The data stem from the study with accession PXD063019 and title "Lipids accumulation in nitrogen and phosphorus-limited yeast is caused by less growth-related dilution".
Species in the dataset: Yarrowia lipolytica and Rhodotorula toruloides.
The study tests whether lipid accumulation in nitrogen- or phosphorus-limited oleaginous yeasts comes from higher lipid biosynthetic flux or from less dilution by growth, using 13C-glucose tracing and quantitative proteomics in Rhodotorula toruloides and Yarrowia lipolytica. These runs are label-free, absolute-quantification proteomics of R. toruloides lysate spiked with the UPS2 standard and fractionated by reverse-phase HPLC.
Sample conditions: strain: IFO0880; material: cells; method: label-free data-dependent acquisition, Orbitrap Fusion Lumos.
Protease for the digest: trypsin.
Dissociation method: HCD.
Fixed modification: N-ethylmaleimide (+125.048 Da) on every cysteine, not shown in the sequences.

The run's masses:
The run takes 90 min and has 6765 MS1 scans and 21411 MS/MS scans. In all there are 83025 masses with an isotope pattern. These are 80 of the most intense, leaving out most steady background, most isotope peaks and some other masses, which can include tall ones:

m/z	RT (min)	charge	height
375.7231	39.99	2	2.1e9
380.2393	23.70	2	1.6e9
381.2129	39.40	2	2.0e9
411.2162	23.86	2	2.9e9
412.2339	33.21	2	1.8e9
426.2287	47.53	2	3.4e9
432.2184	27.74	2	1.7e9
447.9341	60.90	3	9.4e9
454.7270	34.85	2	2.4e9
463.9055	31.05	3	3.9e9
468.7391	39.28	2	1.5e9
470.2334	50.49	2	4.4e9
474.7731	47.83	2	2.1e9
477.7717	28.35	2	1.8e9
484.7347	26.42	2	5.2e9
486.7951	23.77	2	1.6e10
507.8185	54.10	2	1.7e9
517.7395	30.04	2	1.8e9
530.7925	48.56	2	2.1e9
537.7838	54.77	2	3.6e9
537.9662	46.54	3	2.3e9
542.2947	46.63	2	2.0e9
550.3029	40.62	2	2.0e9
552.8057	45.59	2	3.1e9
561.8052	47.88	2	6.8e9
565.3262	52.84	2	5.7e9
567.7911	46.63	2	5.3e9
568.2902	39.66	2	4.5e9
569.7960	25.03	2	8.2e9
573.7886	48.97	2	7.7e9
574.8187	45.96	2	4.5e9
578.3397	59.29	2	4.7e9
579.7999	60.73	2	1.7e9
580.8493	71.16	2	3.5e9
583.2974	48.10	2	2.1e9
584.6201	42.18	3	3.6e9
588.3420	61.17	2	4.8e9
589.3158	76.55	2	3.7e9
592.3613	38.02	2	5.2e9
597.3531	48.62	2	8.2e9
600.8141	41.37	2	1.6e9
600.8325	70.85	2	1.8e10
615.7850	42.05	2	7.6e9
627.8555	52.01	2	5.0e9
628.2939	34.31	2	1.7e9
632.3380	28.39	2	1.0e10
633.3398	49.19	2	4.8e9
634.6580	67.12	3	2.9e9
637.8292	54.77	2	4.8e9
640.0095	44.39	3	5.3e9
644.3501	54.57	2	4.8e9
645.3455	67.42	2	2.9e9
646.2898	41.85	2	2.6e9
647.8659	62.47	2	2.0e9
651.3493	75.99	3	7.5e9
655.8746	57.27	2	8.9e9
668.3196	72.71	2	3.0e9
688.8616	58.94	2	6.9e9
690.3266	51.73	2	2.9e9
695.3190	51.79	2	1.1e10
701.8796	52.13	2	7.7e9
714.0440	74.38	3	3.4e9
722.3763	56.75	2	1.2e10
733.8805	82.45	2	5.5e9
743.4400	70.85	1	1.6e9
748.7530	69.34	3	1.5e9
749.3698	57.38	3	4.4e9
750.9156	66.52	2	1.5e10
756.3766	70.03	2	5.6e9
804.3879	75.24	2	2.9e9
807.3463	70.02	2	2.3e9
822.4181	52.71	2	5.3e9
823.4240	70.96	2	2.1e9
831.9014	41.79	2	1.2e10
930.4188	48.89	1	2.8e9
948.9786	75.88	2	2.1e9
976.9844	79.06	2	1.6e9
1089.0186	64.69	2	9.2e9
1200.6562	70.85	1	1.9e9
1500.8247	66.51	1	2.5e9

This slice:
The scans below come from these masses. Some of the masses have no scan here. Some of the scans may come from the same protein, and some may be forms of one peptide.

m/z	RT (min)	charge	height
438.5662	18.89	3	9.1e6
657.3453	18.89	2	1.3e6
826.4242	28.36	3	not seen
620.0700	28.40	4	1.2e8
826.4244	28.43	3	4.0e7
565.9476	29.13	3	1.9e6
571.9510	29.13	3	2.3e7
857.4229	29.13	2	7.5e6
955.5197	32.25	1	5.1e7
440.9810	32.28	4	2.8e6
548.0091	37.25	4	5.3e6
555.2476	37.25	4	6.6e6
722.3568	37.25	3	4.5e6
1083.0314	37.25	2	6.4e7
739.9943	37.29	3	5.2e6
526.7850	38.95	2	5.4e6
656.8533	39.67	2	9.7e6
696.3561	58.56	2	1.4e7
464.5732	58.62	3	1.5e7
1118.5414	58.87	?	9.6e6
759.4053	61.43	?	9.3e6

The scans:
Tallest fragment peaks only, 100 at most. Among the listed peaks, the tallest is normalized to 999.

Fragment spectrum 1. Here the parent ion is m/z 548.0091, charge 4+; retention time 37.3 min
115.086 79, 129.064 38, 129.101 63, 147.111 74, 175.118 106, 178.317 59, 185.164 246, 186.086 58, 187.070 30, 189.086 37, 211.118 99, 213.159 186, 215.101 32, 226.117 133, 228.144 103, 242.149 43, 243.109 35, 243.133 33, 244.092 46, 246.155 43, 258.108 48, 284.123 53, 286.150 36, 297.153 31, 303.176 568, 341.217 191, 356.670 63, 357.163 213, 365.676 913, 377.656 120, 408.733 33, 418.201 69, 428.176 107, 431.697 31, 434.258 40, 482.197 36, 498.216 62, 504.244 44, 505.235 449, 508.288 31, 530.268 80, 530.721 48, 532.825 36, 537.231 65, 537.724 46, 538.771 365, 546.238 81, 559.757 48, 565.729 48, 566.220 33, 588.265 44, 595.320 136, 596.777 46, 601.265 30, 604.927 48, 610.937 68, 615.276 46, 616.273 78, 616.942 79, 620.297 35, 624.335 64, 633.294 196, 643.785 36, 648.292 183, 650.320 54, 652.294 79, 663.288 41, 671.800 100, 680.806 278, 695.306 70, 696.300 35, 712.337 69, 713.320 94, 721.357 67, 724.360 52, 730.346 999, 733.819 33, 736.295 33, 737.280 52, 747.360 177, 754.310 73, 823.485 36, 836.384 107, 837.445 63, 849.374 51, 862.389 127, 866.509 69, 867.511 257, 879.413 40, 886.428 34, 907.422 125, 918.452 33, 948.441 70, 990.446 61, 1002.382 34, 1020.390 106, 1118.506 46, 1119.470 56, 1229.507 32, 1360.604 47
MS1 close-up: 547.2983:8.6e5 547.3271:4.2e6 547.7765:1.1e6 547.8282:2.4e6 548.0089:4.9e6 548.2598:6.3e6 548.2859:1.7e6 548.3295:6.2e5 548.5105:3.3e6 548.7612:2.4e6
Best hit: VLQPGEVDQQGQGVPQSDQR with an aluminium ion in place of three protons (+23.958 Da) (unlocalised) (90%)
Protein: non-specific serine/threonine protein kinase (AAT19DRAFT_14153, A0A2T0AAU3)
Fragment ions: {"y1": 175.118, "a2": 185.164, "int QG": 186.086, "b2": 213.159, "int VD": 215.101, "int QP": 226.117, "int LQ": 242.149, "int GQG": 243.109, "int DQ": 244.092, "y2-NH3": 286.150, "y2": 303.176, "b3": 341.217, "y6-H2O^2+": 356.670, "y6-NH3^2+": 357.163, "y6^2+": 365.676, "y3": 418.201, "int PQSD": 428.176, "y4": 505.235, "y5-NH3": 616.273, "a6": 620.297, "y5": 633.294, "b6": 648.292, "y6-H2O": 712.337, "y6-NH3": 713.320, "y6": 730.346, "b7": 747.360, "b8": 862.389, "y8": 886.428, "b9": 990.446, "b10": 1118.506, "b13": 1360.604}

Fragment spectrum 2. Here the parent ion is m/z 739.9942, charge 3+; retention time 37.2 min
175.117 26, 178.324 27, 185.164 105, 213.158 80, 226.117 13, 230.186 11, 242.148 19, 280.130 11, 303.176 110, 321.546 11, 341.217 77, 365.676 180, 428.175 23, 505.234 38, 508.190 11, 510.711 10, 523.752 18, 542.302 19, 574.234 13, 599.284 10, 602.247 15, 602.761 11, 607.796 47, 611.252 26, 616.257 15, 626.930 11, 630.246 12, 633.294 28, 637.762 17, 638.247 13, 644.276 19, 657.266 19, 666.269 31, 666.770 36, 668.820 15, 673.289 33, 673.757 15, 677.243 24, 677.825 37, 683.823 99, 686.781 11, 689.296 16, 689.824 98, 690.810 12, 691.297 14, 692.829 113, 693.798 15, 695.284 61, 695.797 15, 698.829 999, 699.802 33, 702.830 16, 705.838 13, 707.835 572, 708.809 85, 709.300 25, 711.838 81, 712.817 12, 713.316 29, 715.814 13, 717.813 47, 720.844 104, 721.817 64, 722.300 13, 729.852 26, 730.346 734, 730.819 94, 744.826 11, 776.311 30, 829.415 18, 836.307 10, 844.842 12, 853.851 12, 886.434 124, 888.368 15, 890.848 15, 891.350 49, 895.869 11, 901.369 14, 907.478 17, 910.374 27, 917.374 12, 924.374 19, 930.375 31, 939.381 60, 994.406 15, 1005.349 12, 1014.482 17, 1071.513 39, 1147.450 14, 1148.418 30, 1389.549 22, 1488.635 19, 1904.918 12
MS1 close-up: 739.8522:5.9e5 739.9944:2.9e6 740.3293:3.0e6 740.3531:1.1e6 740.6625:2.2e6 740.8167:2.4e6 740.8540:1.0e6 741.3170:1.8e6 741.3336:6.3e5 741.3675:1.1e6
Against scan 1, this peptide measures about 28.95 Da heavier. The peaks in common include scan 1's b3, y1, y2, y4, y5, y6, y6^2+ and y8. Moved by the same mass: scan 1's b6 to 677.243, b7 to 776.311, b8 to 891.350, b10 to 1147.450, b13 to 1389.549.
Best hit: VLQPGEVDQQGQGVPQSDQR + an iron(III) ion in place of three protons (+52.911 Da) (site open) (90%)
Protein: non-specific serine/threonine protein kinase (AAT19DRAFT_14153, A0A2T0AAU3)
Fragment ions: {"y1": 175.117, "a2": 185.164, "b2": 213.158, "y2": 303.176, "b3": 341.217, "y6^2+": 365.676, "int PQSD": 428.175, "y4": 505.234, "y5-NH3": 616.257, "y5": 633.294, "b6": 677.243, "y13-H2O^2+": 712.817, "y6-NH3": 713.316, "y6": 730.346, "b7": 776.311, "y7": 829.415, "y8": 886.434, "y16^2+": 890.848, "b8": 891.350, "y17-H2O^2+": 930.375, "y17^2+": 939.381, "y18-H2O^2+": 994.406, "y9": 1014.482, "y10": 1071.513, "b10": 1147.450, "b13": 1389.549, "b14": 1488.635}

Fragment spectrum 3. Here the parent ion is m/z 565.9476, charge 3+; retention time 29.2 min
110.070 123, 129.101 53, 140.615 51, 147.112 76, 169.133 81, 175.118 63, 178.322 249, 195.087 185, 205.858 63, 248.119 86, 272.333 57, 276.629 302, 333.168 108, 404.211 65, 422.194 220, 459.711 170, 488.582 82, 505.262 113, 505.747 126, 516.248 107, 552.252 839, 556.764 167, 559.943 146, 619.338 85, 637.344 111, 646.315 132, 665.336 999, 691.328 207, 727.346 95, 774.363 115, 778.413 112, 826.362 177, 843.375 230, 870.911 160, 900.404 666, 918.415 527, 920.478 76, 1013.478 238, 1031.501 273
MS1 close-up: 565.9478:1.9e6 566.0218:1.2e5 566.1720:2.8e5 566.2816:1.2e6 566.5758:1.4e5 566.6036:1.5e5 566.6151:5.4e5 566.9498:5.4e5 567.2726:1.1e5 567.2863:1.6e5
Best hit: HTQQGLLGST(-h2o)GETEGAK (80%); HTQQGLLGS(-h2o)TGETEGAK (10%)
The doubt is over which residue is modified.
Protein: Proteophosphoglycan ppg4 (FGENESH: predicted gene_1.304, A0A0K3C6G3)
Fragment ions for the first candidate: {"immonium H": 110.070, "y1-H2O": 129.101, "y1": 147.112, "b4^2+": 248.119, "b5^2+": 276.629, "b6^2+": 333.168, "y4": 404.211, "y9-H2O^2+": 422.194, "y10^2+": 459.711, "y5": 505.262, "y11^2+": 516.248, "b5": 552.252, "parent-H2O^3+": 559.943, "a6": 637.344, "b6": 665.336, "y7": 691.328, "y8": 774.363, "b7": 778.413, "y9-H2O": 843.375, "y10-H2O": 900.404, "y10": 918.415, "y11-H2O": 1013.478, "y11": 1031.501}

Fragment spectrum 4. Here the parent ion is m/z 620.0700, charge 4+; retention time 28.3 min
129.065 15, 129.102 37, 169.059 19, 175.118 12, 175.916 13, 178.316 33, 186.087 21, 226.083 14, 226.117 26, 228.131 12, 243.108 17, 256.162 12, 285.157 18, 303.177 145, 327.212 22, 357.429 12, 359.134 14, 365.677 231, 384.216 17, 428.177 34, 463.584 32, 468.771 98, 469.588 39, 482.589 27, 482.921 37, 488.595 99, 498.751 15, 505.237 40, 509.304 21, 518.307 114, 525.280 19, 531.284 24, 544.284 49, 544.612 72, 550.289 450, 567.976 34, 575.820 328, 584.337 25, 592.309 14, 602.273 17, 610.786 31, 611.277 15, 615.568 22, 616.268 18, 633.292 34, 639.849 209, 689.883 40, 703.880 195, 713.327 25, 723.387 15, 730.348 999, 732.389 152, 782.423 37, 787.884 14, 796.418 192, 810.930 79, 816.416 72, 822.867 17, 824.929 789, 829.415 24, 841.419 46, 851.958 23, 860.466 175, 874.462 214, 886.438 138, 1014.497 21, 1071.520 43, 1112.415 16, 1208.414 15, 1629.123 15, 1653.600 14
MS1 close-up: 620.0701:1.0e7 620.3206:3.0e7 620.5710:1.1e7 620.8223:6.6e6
Compared with scan 2, the neutral mass is about 259.29 Da heavier. Recurring here: that scan's y4, y5, y6, y6^2+, y7, y8, y9 and y10.
Best hit: RRVLQPGEVDQQGQGVPQSDQR (99%)
Protein: non-specific serine/threonine protein kinase (AAT19DRAFT_14153, A0A2T0AAU3)
Fragment ions: {"y1": 175.118, "int QG": 186.087, "int QP": 226.117, "int GQG": 243.108, "int QGV": 285.157, "y2": 303.177, "b5^2+": 327.212, "y6^2+": 365.677, "b10^3+": 384.216, "int PQSD": 428.177, "b8^2+": 468.771, "b12^3+": 469.588, "b13^3+": 488.595, "y9-H2O^2+": 498.751, "y4": 505.237, "b9-H2O^2+": 509.304, "b9^2+": 518.307, "b14^3+": 531.284, "b15^3+": 550.289, "b10^2+": 575.820, "parent-H2O^4+": 615.568, "y5-NH3": 616.268, "y5": 633.292, "b11^2+": 639.849, "b12^2+": 703.880, "y6-NH3": 713.327, "b13-H2O^2+": 723.387, "y6": 730.348, "b13^2+": 732.389, "b14^2+": 796.418, "b15-NH3^2+": 816.416, "b15^2+": 824.929, "y7": 829.415, "b16^2+": 874.462, "y8": 886.438, "y9": 1014.497, "y10": 1071.520}

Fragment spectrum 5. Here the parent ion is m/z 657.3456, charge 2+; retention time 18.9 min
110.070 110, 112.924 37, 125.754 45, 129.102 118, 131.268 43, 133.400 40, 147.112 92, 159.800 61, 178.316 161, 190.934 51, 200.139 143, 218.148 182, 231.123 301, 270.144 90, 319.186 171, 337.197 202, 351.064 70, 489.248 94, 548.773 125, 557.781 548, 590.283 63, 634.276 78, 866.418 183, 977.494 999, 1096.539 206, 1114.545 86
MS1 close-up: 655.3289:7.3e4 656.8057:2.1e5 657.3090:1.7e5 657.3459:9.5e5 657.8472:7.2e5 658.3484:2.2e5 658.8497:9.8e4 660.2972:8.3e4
Best hit: AKHPQLEYEAK (90%)
Protein: non-specific serine/threonine protein kinase (AAT19DRAFT_14153, A0A2T0AAU3)
Fragment ions: {"immonium H": 110.070, "y1-H2O": 129.102, "y1": 147.112, "b2": 200.139, "y2": 218.148, "b3-H2O": 319.186, "b3": 337.197, "y8^2+": 489.248, "b9^2+": 548.773, "y9^2+": 557.781, "y8": 977.494, "b9": 1096.539, "y9": 1114.545}

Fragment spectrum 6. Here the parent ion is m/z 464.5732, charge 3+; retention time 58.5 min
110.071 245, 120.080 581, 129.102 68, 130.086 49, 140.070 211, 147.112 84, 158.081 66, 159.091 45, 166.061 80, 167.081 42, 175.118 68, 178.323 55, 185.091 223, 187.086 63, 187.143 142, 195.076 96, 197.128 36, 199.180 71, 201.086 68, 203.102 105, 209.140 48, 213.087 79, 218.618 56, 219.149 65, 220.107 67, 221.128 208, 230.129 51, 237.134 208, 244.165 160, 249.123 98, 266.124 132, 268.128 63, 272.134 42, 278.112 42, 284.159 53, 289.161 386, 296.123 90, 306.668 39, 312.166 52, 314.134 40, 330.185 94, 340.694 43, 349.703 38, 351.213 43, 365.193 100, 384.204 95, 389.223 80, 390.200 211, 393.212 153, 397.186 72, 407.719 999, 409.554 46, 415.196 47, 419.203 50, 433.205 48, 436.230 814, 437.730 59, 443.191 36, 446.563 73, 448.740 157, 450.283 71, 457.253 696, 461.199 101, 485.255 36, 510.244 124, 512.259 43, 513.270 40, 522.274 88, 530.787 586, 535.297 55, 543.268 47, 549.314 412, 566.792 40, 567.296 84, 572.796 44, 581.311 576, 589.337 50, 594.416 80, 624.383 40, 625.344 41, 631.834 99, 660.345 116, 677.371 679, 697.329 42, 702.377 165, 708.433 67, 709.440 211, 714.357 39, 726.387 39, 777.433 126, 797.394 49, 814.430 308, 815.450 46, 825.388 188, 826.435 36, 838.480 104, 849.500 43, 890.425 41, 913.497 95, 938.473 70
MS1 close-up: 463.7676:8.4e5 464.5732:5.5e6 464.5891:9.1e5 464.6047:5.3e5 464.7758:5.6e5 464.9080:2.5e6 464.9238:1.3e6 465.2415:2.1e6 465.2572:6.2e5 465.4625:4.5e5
Best hit: ETTFVHQIFGGR (99%)
Protein: Ubiquitin carboxyl-terminal hydrolase (AAT19DRAFT_16171, A0A2T0A5X8)
Fragment ions: {"immonium H": 110.071, "immonium F": 120.080, "y1": 175.118, "a2": 203.102, "int VH-CO": 209.140, "b2-H2O": 213.087, "y4^2+": 218.618, "int TF-CO": 221.128, "int VH": 237.134, "int TF": 249.123, "int HQ": 266.124, "y3-NH3": 272.134, "y3": 289.161, "b3-H2O": 314.134, "int VHQ": 365.193, "int FVH": 384.204, "y7^2+": 407.719, "y4-NH3": 419.203, "y4": 436.230, "y8-NH3^2+": 448.740, "y8^2+": 457.253, "b4-H2O": 461.199, "int FVHQ": 512.259, "y9-NH3^2+": 522.274, "y9^2+": 530.787, "b9-H2O^2+": 543.268, "y5": 549.314, "y10-NH3^2+": 572.796, "y10^2+": 581.311, "y11^2+": 631.834, "y6-NH3": 660.345, "y6": 677.371, "b6-H2O": 697.329, "y7": 814.430, "b7-H2O": 825.388, "y8": 913.497, "b8-H2O": 938.473}

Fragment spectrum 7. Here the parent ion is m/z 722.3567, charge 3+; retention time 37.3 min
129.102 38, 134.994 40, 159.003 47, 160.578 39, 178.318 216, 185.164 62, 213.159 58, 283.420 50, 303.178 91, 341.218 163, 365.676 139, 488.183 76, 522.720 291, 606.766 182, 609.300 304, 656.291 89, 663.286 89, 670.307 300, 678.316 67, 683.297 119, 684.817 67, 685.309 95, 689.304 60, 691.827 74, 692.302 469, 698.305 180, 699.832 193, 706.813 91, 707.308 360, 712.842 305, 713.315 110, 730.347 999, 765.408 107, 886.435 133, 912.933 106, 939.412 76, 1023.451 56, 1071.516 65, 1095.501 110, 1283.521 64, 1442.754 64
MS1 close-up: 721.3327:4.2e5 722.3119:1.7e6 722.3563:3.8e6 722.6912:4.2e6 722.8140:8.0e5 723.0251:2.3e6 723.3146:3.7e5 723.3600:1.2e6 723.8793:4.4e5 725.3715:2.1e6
Compared with scan 1, this peptide measures about 23.96 Da lighter. Shared peaks include that scan's b2, b3, y2, y6, y6^2+ and y8.
Best hit: VLQPGEVDQQGQGVPQSDQR (90%)
Protein: non-specific serine/threonine protein kinase (AAT19DRAFT_14153, A0A2T0AAU3)
Fragment ions: {"a2": 185.164, "b2": 213.159, "y2": 303.178, "b3": 341.218, "y6^2+": 365.676, "y6-NH3": 713.315, "y6": 730.347, "y8": 886.435, "y17^2+": 912.933, "y10": 1071.516}

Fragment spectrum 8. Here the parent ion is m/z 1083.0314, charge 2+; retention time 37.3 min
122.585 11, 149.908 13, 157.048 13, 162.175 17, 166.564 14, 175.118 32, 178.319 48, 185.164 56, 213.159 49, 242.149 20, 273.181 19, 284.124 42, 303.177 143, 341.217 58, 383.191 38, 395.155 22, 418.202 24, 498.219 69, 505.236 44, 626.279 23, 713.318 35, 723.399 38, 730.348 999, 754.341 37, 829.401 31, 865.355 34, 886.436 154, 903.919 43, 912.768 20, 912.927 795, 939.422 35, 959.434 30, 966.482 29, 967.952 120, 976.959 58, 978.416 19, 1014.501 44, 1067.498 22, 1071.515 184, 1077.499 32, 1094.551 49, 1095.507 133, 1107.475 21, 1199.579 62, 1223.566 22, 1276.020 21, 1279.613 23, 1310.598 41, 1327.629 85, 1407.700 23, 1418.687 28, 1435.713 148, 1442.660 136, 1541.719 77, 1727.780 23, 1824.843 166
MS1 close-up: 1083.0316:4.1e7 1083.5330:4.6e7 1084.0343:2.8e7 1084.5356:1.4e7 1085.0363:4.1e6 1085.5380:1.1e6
The same neutral mass as scan 7, at another charge and at about the same time. Shared peaks include scan 7's b2, b3, y2, y6, y8, y10 and y17^2+.
Best hit: VLQPGEVDQQGQGVPQSDQR (99%)
Protein: non-specific serine/threonine protein kinase (AAT19DRAFT_14153, A0A2T0AAU3)
Fragment ions: {"y1": 175.118, "a2": 185.164, "b2": 213.159, "int LQ": 242.149, "int PGE": 284.124, "y2": 303.177, "b3": 341.217, "int PGEV": 383.191, "y3": 418.202, "int PGEVD": 498.219, "y4": 505.236, "int PGEVDQ": 626.279, "y6-NH3": 713.318, "b7": 723.399, "y6": 730.348, "y7": 829.401, "y8": 886.436, "y17-H2O^2+": 903.919, "y17^2+": 912.927, "b9": 966.482, "y18-H2O^2+": 967.952, "y18^2+": 976.959, "y9": 1014.501, "y10": 1071.515, "b10": 1094.551, "y11": 1199.579, "b12": 1279.613, "y12-NH3": 1310.598, "y12": 1327.629, "b14-NH3": 1418.687, "b14": 1435.713, "y13": 1442.660, "y14": 1541.719, "y16": 1727.780, "y17": 1824.843}

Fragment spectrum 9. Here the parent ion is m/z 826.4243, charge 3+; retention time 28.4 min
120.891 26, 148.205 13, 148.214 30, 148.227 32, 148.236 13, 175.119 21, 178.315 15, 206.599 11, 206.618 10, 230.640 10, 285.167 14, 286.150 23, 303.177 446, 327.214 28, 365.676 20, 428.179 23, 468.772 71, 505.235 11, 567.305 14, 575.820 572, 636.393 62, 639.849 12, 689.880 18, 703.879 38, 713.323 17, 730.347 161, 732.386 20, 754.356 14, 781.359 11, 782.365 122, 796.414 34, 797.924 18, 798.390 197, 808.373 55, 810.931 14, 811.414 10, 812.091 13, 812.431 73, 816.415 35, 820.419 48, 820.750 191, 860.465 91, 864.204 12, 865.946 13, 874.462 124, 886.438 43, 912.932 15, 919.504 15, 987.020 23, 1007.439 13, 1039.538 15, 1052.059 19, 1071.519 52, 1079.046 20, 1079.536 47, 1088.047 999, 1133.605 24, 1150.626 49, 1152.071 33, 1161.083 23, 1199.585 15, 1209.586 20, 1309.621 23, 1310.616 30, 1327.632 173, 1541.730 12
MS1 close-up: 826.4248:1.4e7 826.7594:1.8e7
The same neutral mass as scan 4, in a different charge state and at about the same time. Recurring here: that scan's b16^2+, y1, y2, y4, y6, y6^2+, y8 and y10.
Best hit: RRVLQPGEVDQQGQGVPQSDQR (99%)
Protein: non-specific serine/threonine protein kinase (AAT19DRAFT_14153, A0A2T0AAU3)
Fragment ions: {"y1": 175.119, "y2-H2O": 285.167, "y2-NH3": 286.150, "y2": 303.177, "b5^2+": 327.214, "y6^2+": 365.676, "int PQSD": 428.179, "b8^2+": 468.772, "y4": 505.235, "b10-NH3^2+": 567.305, "b10^2+": 575.820, "b5-NH3": 636.393, "b11^2+": 639.849, "b12^2+": 703.879, "y6-NH3": 713.323, "y6": 730.347, "b13^2+": 732.386, "b14^2+": 796.414, "b15-NH3^2+": 816.415, "parent-H2O^3+": 820.419, "parent-NH3^3+": 820.750, "b16-NH3^2+": 865.946, "b16^2+": 874.462, "y8": 886.438, "y17^2+": 912.932, "b8-NH3": 919.504, "b18^2+": 987.020, "y10": 1071.519, "b20-H2O^2+": 1079.046, "b20-NH3^2+": 1079.536, "b20^2+": 1088.047, "b10-NH3": 1133.605, "b10": 1150.626, "b21^2+": 1152.071, "y21^2+": 1161.083, "y11": 1199.585, "y12-H2O": 1309.621, "y12-NH3": 1310.616, "y12": 1327.632, "y14": 1541.730}

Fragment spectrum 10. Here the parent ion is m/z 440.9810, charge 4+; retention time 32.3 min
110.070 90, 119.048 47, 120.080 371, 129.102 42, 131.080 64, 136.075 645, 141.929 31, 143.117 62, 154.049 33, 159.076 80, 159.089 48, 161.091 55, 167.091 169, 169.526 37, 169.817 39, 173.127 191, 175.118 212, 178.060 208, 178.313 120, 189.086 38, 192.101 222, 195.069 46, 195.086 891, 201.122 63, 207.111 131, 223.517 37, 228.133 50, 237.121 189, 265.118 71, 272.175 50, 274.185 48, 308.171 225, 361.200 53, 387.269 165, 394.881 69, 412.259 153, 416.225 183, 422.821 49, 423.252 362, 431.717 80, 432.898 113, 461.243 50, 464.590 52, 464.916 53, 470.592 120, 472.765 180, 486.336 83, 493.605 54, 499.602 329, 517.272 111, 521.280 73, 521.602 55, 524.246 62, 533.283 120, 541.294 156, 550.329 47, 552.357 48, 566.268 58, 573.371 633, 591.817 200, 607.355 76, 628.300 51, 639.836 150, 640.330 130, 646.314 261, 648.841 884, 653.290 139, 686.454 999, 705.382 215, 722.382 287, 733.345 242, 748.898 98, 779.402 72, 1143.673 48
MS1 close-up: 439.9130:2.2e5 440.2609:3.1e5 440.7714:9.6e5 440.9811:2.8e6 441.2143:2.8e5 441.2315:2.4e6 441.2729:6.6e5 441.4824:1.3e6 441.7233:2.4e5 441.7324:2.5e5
Best hit: YTSINTHLGVEQSRR (99%)
Protein: non-specific serine/threonine protein kinase (AAT19DRAFT_14153, A0A2T0AAU3)
Fragment ions: {"immonium H": 110.070, "immonium Y": 136.075, "y1": 175.118, "a2": 237.121, "b2": 265.118, "int HLG": 308.171, "y9^3+": 361.200, "y10^3+": 394.881, "y7^2+": 416.225, "y11^3+": 432.898, "y12^3+": 470.592, "y8^2+": 472.765, "y13^3+": 499.602, "y14^3+": 533.283, "y9^2+": 541.294, "y10^2+": 591.817, "y11-H2O^2+": 639.836, "y11-NH3^2+": 640.330, "y11^2+": 648.841, "y12^2+": 705.382, "y13^2+": 748.898}

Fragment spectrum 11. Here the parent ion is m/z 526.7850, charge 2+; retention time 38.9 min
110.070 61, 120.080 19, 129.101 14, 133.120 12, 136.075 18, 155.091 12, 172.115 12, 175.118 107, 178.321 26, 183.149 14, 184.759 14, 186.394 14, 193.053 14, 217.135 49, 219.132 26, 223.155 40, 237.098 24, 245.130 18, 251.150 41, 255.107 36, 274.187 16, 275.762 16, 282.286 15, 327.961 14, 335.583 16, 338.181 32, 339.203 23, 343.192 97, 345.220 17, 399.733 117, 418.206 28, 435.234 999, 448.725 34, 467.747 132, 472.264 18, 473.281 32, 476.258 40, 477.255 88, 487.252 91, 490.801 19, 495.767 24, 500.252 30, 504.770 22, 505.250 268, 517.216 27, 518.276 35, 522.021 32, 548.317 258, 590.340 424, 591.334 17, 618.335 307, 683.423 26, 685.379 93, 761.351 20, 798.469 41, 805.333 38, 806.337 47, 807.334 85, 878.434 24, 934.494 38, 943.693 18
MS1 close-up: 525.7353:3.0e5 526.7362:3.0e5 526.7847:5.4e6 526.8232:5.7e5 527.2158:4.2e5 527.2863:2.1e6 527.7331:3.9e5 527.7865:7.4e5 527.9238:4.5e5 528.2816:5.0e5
Best hit: TH(ox)LHIPYR (90%)
Protein: non-specific serine/threonine protein kinase (AAT19DRAFT_14153, A0A2T0AAU3)
Fragment ions: {"immonium H": 110.070, "immonium Y": 136.075, "y1": 175.118, "int LH-CO": 223.155, "b2-H2O": 237.098, "int LH": 251.150, "b2": 255.107, "y2": 338.181, "y5^2+": 343.192, "y6^2+": 399.733, "y3-NH3": 418.206, "y3": 435.234, "y7-NH3^2+": 467.747, "y7^2+": 476.258, "a4": 477.255, "b4": 505.250, "parent-NH3^2+": 518.276, "y4": 548.317, "a5": 590.340, "b5": 618.335, "y5": 685.379, "y7-NH3": 934.494}

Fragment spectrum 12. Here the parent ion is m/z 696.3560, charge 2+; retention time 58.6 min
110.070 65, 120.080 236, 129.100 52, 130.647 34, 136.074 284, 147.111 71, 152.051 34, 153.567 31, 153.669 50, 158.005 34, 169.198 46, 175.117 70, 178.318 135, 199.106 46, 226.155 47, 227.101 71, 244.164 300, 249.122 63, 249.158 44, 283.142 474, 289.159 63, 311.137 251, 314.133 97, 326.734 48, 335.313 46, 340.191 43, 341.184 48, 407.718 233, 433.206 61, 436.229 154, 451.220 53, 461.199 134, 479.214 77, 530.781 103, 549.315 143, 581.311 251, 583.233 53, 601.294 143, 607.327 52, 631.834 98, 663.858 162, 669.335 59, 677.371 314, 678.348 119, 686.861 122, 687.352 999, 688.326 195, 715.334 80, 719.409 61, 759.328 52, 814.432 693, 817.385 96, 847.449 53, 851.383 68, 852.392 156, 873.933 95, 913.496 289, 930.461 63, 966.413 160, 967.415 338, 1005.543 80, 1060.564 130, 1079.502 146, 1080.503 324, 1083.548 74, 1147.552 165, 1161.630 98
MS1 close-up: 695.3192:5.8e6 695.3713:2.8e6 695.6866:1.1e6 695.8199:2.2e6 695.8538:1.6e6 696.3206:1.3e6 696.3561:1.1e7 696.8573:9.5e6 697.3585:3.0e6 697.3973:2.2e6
Same neutral mass as scan 6, in a different charge state and at about the same time. The peaks in common include that scan's y5, y6, y7, y7^2+, y8, y9^2+, y10^2+ and y11^2+.
Best hit: ETTFVHQIFGGR (99%)
Protein: Ubiquitin carboxyl-terminal hydrolase (AAT19DRAFT_16171, A0A2T0A5X8)
Fragment ions: {"immonium H": 110.070, "immonium F": 120.080, "y1": 175.117, "int TF": 249.122, "y3": 289.159, "b3-H2O": 314.133, "y7^2+": 407.718, "y4": 436.229, "a4": 451.220, "b4-H2O": 461.199, "b4": 479.214, "y9^2+": 530.781, "y5": 549.315, "y10^2+": 581.311, "y11^2+": 631.834, "y6": 677.371, "parent-H2O^2+": 687.352, "b6": 715.334, "y7": 814.432, "y8": 913.496, "y9": 1060.564, "y10": 1161.630}

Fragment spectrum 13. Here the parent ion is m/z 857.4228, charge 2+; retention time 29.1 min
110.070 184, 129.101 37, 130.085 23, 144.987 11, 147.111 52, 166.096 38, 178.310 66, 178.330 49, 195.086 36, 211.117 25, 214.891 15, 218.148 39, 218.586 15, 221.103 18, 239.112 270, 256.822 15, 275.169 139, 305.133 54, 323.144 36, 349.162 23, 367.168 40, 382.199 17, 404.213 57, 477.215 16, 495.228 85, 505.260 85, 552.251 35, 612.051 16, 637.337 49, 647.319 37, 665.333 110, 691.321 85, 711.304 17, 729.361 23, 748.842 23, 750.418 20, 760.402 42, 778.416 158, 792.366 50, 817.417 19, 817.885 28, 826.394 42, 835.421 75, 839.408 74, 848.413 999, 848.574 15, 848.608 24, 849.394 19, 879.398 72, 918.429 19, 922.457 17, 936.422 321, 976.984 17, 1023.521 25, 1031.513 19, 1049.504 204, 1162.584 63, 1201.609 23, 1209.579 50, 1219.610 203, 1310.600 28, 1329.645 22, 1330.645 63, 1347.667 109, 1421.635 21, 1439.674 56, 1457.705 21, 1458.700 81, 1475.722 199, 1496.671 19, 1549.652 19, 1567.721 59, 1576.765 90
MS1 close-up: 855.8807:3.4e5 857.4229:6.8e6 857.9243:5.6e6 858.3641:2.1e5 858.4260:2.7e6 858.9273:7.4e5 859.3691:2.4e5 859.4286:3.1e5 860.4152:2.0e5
Best hit: HTQQGLLGSTGETEGAK (99%)
Protein: Proteophosphoglycan ppg4 (FGENESH: predicted gene_1.304, A0A0K3C6G3)
Fragment ions: {"immonium H": 110.070, "y1-H2O": 129.101, "y1-NH3": 130.085, "y1": 147.111, "a2": 211.117, "y2": 218.148, "b2-H2O": 221.103, "b2": 239.112, "y3": 275.169, "b3-H2O": 349.162, "b3": 367.168, "y4": 404.213, "b4-H2O": 477.215, "b4": 495.228, "y5": 505.260, "b5": 552.251, "a6": 637.337, "b6-H2O": 647.319, "b6": 665.333, "y7": 691.321, "y15-H2O^2+": 729.361, "b15^2+": 748.842, "a7": 750.418, "b7-H2O": 760.402, "b7": 778.416, "y8": 792.366, "b8-H2O": 817.417, "parent-H2O^2+": 848.413, "y9": 879.398, "b9": 922.457, "y10": 936.422, "b10": 1023.521, "y11": 1049.504, "y12": 1162.584, "y13-H2O": 1201.609, "b12": 1209.579, "y13": 1219.610, "y14-H2O": 1329.645, "y14-NH3": 1330.645, "y14": 1347.667, "b14": 1439.674, "y15-H2O": 1457.705, "y15-NH3": 1458.700, "y15": 1475.722, "b15": 1496.671, "b16": 1567.721, "y16": 1576.765}

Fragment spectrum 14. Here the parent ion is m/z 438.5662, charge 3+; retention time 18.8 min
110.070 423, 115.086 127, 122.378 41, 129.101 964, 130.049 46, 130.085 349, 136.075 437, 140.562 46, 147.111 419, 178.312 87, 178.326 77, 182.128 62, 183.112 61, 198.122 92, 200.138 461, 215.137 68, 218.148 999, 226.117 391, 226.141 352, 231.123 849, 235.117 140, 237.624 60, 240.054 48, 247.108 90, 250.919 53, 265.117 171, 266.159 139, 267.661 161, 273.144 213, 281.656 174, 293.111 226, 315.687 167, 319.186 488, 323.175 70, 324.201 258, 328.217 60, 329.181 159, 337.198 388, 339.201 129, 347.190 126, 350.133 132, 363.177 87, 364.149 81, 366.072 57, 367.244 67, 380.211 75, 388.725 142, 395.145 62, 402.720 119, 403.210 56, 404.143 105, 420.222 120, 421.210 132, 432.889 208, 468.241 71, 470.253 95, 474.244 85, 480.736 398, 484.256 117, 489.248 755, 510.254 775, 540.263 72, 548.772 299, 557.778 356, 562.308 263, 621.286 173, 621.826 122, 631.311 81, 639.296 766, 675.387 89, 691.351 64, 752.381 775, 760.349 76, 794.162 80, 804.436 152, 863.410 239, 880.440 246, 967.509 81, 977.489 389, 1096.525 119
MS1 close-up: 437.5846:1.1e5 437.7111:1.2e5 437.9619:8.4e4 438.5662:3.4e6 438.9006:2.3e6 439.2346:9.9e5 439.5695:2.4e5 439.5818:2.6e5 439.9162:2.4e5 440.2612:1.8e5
The same neutral mass as scan 5, at another charge and at about the same time. Shared peaks include that scan's b3, b9, b9^2+, y1, y2, y8, y8^2+ and y9^2+.
Best hit: AKHPQLEYEAK (99%)
Protein: non-specific serine/threonine protein kinase (AAT19DRAFT_14153, A0A2T0AAU3)
Fragment ions: {"immonium H": 110.070, "y1-H2O": 129.101, "y1-NH3": 130.085, "immonium Y": 136.075, "y1": 147.111, "b2-H2O": 182.128, "b2-NH3": 183.112, "int PQ-CO": 198.122, "b2": 200.138, "y2": 218.148, "int PQ": 226.117, "int HP": 235.117, "int EY-CO": 265.117, "int KH": 266.159, "b5-NH3^2+": 273.144, "b5^2+": 281.656, "int EY": 293.111, "b3-H2O": 319.186, "y3-H2O": 329.181, "b3": 337.198, "int PQL": 339.201, "y3": 347.190, "int HPQ": 363.177, "int YEA": 364.149, "b7^2+": 402.720, "parent-NH3^3+": 432.889, "int PQLE": 468.241, "y8-NH3^2+": 480.736, "b8^2+": 484.256, "y8^2+": 489.248, "y4": 510.254, "b9-NH3^2+": 540.263, "b9^2+": 548.772, "y9^2+": 557.778, "b5": 562.308, "y5-H2O": 621.286, "y10^2+": 621.826, "y5": 639.296, "b6": 675.387, "y6": 752.381, "int PQLEYE": 760.349, "b7": 804.436, "y7-NH3": 863.410, "y7": 880.440, "b8": 967.509, "y8": 977.489, "b9": 1096.525}

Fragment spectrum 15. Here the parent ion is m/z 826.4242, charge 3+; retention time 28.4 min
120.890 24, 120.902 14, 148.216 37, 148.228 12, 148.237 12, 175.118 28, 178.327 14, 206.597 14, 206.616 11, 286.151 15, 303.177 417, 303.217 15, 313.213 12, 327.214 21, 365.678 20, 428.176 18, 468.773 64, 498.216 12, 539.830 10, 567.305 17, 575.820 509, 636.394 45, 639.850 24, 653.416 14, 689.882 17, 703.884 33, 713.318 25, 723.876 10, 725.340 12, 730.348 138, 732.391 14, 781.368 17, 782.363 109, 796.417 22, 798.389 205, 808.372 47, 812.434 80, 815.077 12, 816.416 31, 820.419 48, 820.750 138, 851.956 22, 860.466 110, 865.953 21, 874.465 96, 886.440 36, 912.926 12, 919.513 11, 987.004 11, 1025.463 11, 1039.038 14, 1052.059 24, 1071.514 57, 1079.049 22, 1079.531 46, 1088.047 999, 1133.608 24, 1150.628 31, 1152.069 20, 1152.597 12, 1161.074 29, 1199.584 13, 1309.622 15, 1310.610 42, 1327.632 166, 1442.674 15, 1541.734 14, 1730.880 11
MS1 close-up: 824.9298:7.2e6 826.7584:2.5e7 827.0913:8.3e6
The same neutral mass as scan 4, in a different charge state and at about the same time. Shared peaks include scan 4's b14^2+, b16^2+, y1, y2, y6, y6^2+, y8 and y10.
Best hit: RRVLQPGEVDQQGQGVPQSDQR (99%)
Protein: non-specific serine/threonine protein kinase (AAT19DRAFT_14153, A0A2T0AAU3)
Fragment ions: {"y1": 175.118, "y2-NH3": 286.151, "y2": 303.177, "b2": 313.213, "b5^2+": 327.214, "y6^2+": 365.678, "int PQSD": 428.176, "b8^2+": 468.773, "int PGEVD": 498.216, "b10-NH3^2+": 567.305, "b10^2+": 575.820, "b5-NH3": 636.394, "b11^2+": 639.850, "b5": 653.416, "b12^2+": 703.884, "y6-NH3": 713.318, "b13-NH3^2+": 723.876, "y6": 730.348, "b13^2+": 732.391, "b14^2+": 796.417, "b15-NH3^2+": 816.416, "parent-H2O^3+": 820.419, "parent-NH3^3+": 820.750, "b16-NH3^2+": 865.953, "b16^2+": 874.465, "y8": 886.440, "y17^2+": 912.926, "b8-NH3": 919.513, "b18^2+": 987.004, "y10": 1071.514, "b20-H2O^2+": 1079.049, "b20-NH3^2+": 1079.531, "b20^2+": 1088.047, "b10-NH3": 1133.608, "b10": 1150.628, "b21^2+": 1152.069, "y21^2+": 1161.074, "y11": 1199.584, "y12-H2O": 1309.622, "y12-NH3": 1310.610, "y12": 1327.632, "y13": 1442.674, "y14": 1541.734, "b16-NH3": 1730.880}

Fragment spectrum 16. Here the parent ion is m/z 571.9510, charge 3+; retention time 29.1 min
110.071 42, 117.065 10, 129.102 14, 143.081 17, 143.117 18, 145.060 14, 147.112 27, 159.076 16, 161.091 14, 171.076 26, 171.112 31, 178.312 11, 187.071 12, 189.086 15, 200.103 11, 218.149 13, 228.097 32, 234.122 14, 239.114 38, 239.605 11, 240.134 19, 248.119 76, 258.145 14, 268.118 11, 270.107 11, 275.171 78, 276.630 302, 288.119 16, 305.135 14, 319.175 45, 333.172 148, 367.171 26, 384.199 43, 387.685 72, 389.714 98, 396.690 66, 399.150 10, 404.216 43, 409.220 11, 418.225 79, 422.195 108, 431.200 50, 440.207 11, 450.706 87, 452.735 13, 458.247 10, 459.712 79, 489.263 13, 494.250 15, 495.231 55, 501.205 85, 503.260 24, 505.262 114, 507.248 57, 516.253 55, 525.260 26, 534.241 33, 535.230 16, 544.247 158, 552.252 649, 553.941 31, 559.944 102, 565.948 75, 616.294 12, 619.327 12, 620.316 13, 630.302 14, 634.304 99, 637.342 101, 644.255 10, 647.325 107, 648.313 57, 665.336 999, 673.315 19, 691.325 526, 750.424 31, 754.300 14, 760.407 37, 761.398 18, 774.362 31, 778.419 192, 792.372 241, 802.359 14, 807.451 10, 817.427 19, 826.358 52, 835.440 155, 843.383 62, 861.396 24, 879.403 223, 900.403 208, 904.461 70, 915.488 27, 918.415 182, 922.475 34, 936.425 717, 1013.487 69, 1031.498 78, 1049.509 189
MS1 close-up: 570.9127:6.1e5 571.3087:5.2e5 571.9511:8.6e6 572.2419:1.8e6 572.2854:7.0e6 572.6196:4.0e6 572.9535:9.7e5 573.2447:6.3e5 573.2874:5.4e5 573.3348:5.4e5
Same neutral mass as scan 13, at another charge and at about the same time. Recurring here: that scan's y3, y4, y5, y7, y8, y9, y10 and y11.
Best hit: HTQQGLLGSTGETEGAK (99%)
Protein: Proteophosphoglycan ppg4 (FGENESH: predicted gene_1.304, A0A0K3C6G3)
Fragment ions: {"immonium H": 110.071, "int GS-CO": 117.065, "y1-H2O": 129.102, "int GL-CO": 143.117, "int GS": 145.060, "y1": 147.112, "int TG": 159.076, "int ST-CO": 161.091, "int ST-H2O": 171.076, "int GL": 171.112, "int GE": 187.071, "int ST": 189.086, "y2": 218.149, "b2": 239.114, "b4-NH3^2+": 239.605, "b4^2+": 248.119, "y3-NH3": 258.145, "b5-NH3^2+": 268.118, "int TGE-H2O": 270.107, "y3": 275.171, "b5^2+": 276.630, "int TGE": 288.119, "b6^2+": 333.172, "b3": 367.171, "y8-H2O^2+": 387.685, "b7^2+": 389.714, "y8^2+": 396.690, "y4": 404.216, "b8-H2O^2+": 409.220, "b8^2+": 418.225, "y9-H2O^2+": 431.200, "y9^2+": 440.207, "b9-H2O^2+": 452.735, "y10-H2O^2+": 459.712, "b4": 495.231, "b10-H2O^2+": 503.260, "y5": 505.262, "y11-H2O^2+": 516.253, "y11^2+": 525.260, "b5-H2O": 534.241, "b5-NH3": 535.230, "b5": 552.252, "parent-H2O^3+": 565.948, "y6-H2O": 616.294, "y6": 634.304, "a6": 637.342, "b6-H2O": 647.325, "b6-NH3": 648.313, "b6": 665.336, "y7-H2O": 673.315, "y7": 691.325, "a7": 750.424, "b7-H2O": 760.407, "b7-NH3": 761.398, "y8-H2O": 774.362, "b7": 778.419, "y8": 792.372, "a8": 807.451, "b8-H2O": 817.427, "b8": 835.440, "y9-H2O": 861.396, "y9": 879.403, "b9-H2O": 904.461, "y10-H2O": 918.415, "b9": 922.475, "y10": 936.425, "y11-H2O": 1031.498, "y11": 1049.509}

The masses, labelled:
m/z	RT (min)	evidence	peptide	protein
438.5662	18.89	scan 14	AKHPQLEYEAK	non-specific serine/threonine protein kinase (A0A2T0AAU3)
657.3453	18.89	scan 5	AKHPQLEYEAK	non-specific serine/threonine protein kinase (A0A2T0AAU3)
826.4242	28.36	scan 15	RRVLQPGEVDQQGQGVPQSDQR	non-specific serine/threonine protein kinase (A0A2T0AAU3)
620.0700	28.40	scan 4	RRVLQPGEVDQQGQGVPQSDQR	non-specific serine/threonine protein kinase (A0A2T0AAU3)
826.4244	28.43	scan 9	RRVLQPGEVDQQGQGVPQSDQR	non-specific serine/threonine protein kinase (A0A2T0AAU3)
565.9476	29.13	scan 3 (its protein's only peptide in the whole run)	HTQQGLLGST(-h2o)GETEGAK (site uncertain)	Proteophosphoglycan ppg4 (A0A0K3C6G3) (rests on one peptide)
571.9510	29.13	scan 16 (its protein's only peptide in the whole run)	HTQQGLLGSTGETEGAK	Proteophosphoglycan ppg4 (A0A0K3C6G3) (rests on one peptide)
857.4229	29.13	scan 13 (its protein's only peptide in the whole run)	HTQQGLLGSTGETEGAK	Proteophosphoglycan ppg4 (A0A0K3C6G3) (rests on one peptide)
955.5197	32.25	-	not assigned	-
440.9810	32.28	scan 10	YTSINTHLGVEQSRR	non-specific serine/threonine protein kinase (A0A2T0AAU3)
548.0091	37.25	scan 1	VLQPGEVDQQGQGVPQSDQR plus an aluminium ion in place of three protons (+23.958 Da), site not determined	non-specific serine/threonine protein kinase (A0A2T0AAU3)
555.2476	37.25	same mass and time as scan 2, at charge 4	VLQPGEVDQQGQGVPQSDQR with an iron(III) ion in place of three protons (+52.911 Da); the site is not settled	non-specific serine/threonine protein kinase (A0A2T0AAU3)
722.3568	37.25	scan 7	VLQPGEVDQQGQGVPQSDQR	non-specific serine/threonine protein kinase (A0A2T0AAU3)
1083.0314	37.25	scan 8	VLQPGEVDQQGQGVPQSDQR	non-specific serine/threonine protein kinase (A0A2T0AAU3)
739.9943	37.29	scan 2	VLQPGEVDQQGQGVPQSDQR with an iron(III) ion in place of three protons (+52.911 Da) (unlocalised)	non-specific serine/threonine protein kinase (A0A2T0AAU3)
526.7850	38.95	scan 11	TH(ox)LHIPYR	non-specific serine/threonine protein kinase (A0A2T0AAU3)
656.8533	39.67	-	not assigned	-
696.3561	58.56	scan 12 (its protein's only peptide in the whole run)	ETTFVHQIFGGR	Ubiquitin carboxyl-terminal hydrolase (A0A2T0A5X8) (rests on one peptide)
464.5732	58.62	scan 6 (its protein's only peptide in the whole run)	ETTFVHQIFGGR	Ubiquitin carboxyl-terminal hydrolase (A0A2T0A5X8) (rests on one peptide)
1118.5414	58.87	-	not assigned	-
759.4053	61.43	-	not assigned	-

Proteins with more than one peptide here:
- Scans 1, 2, 4, 5, 7, 8, 9, 10, 11, 14 and 15: 5 peptides of non-specific serine/threonine protein kinase (AAT19DRAFT_14153, A0A2T0AAU3). These scans cover residues 44-54, 161-168, 179-193 and 336-357 of its 378 residues.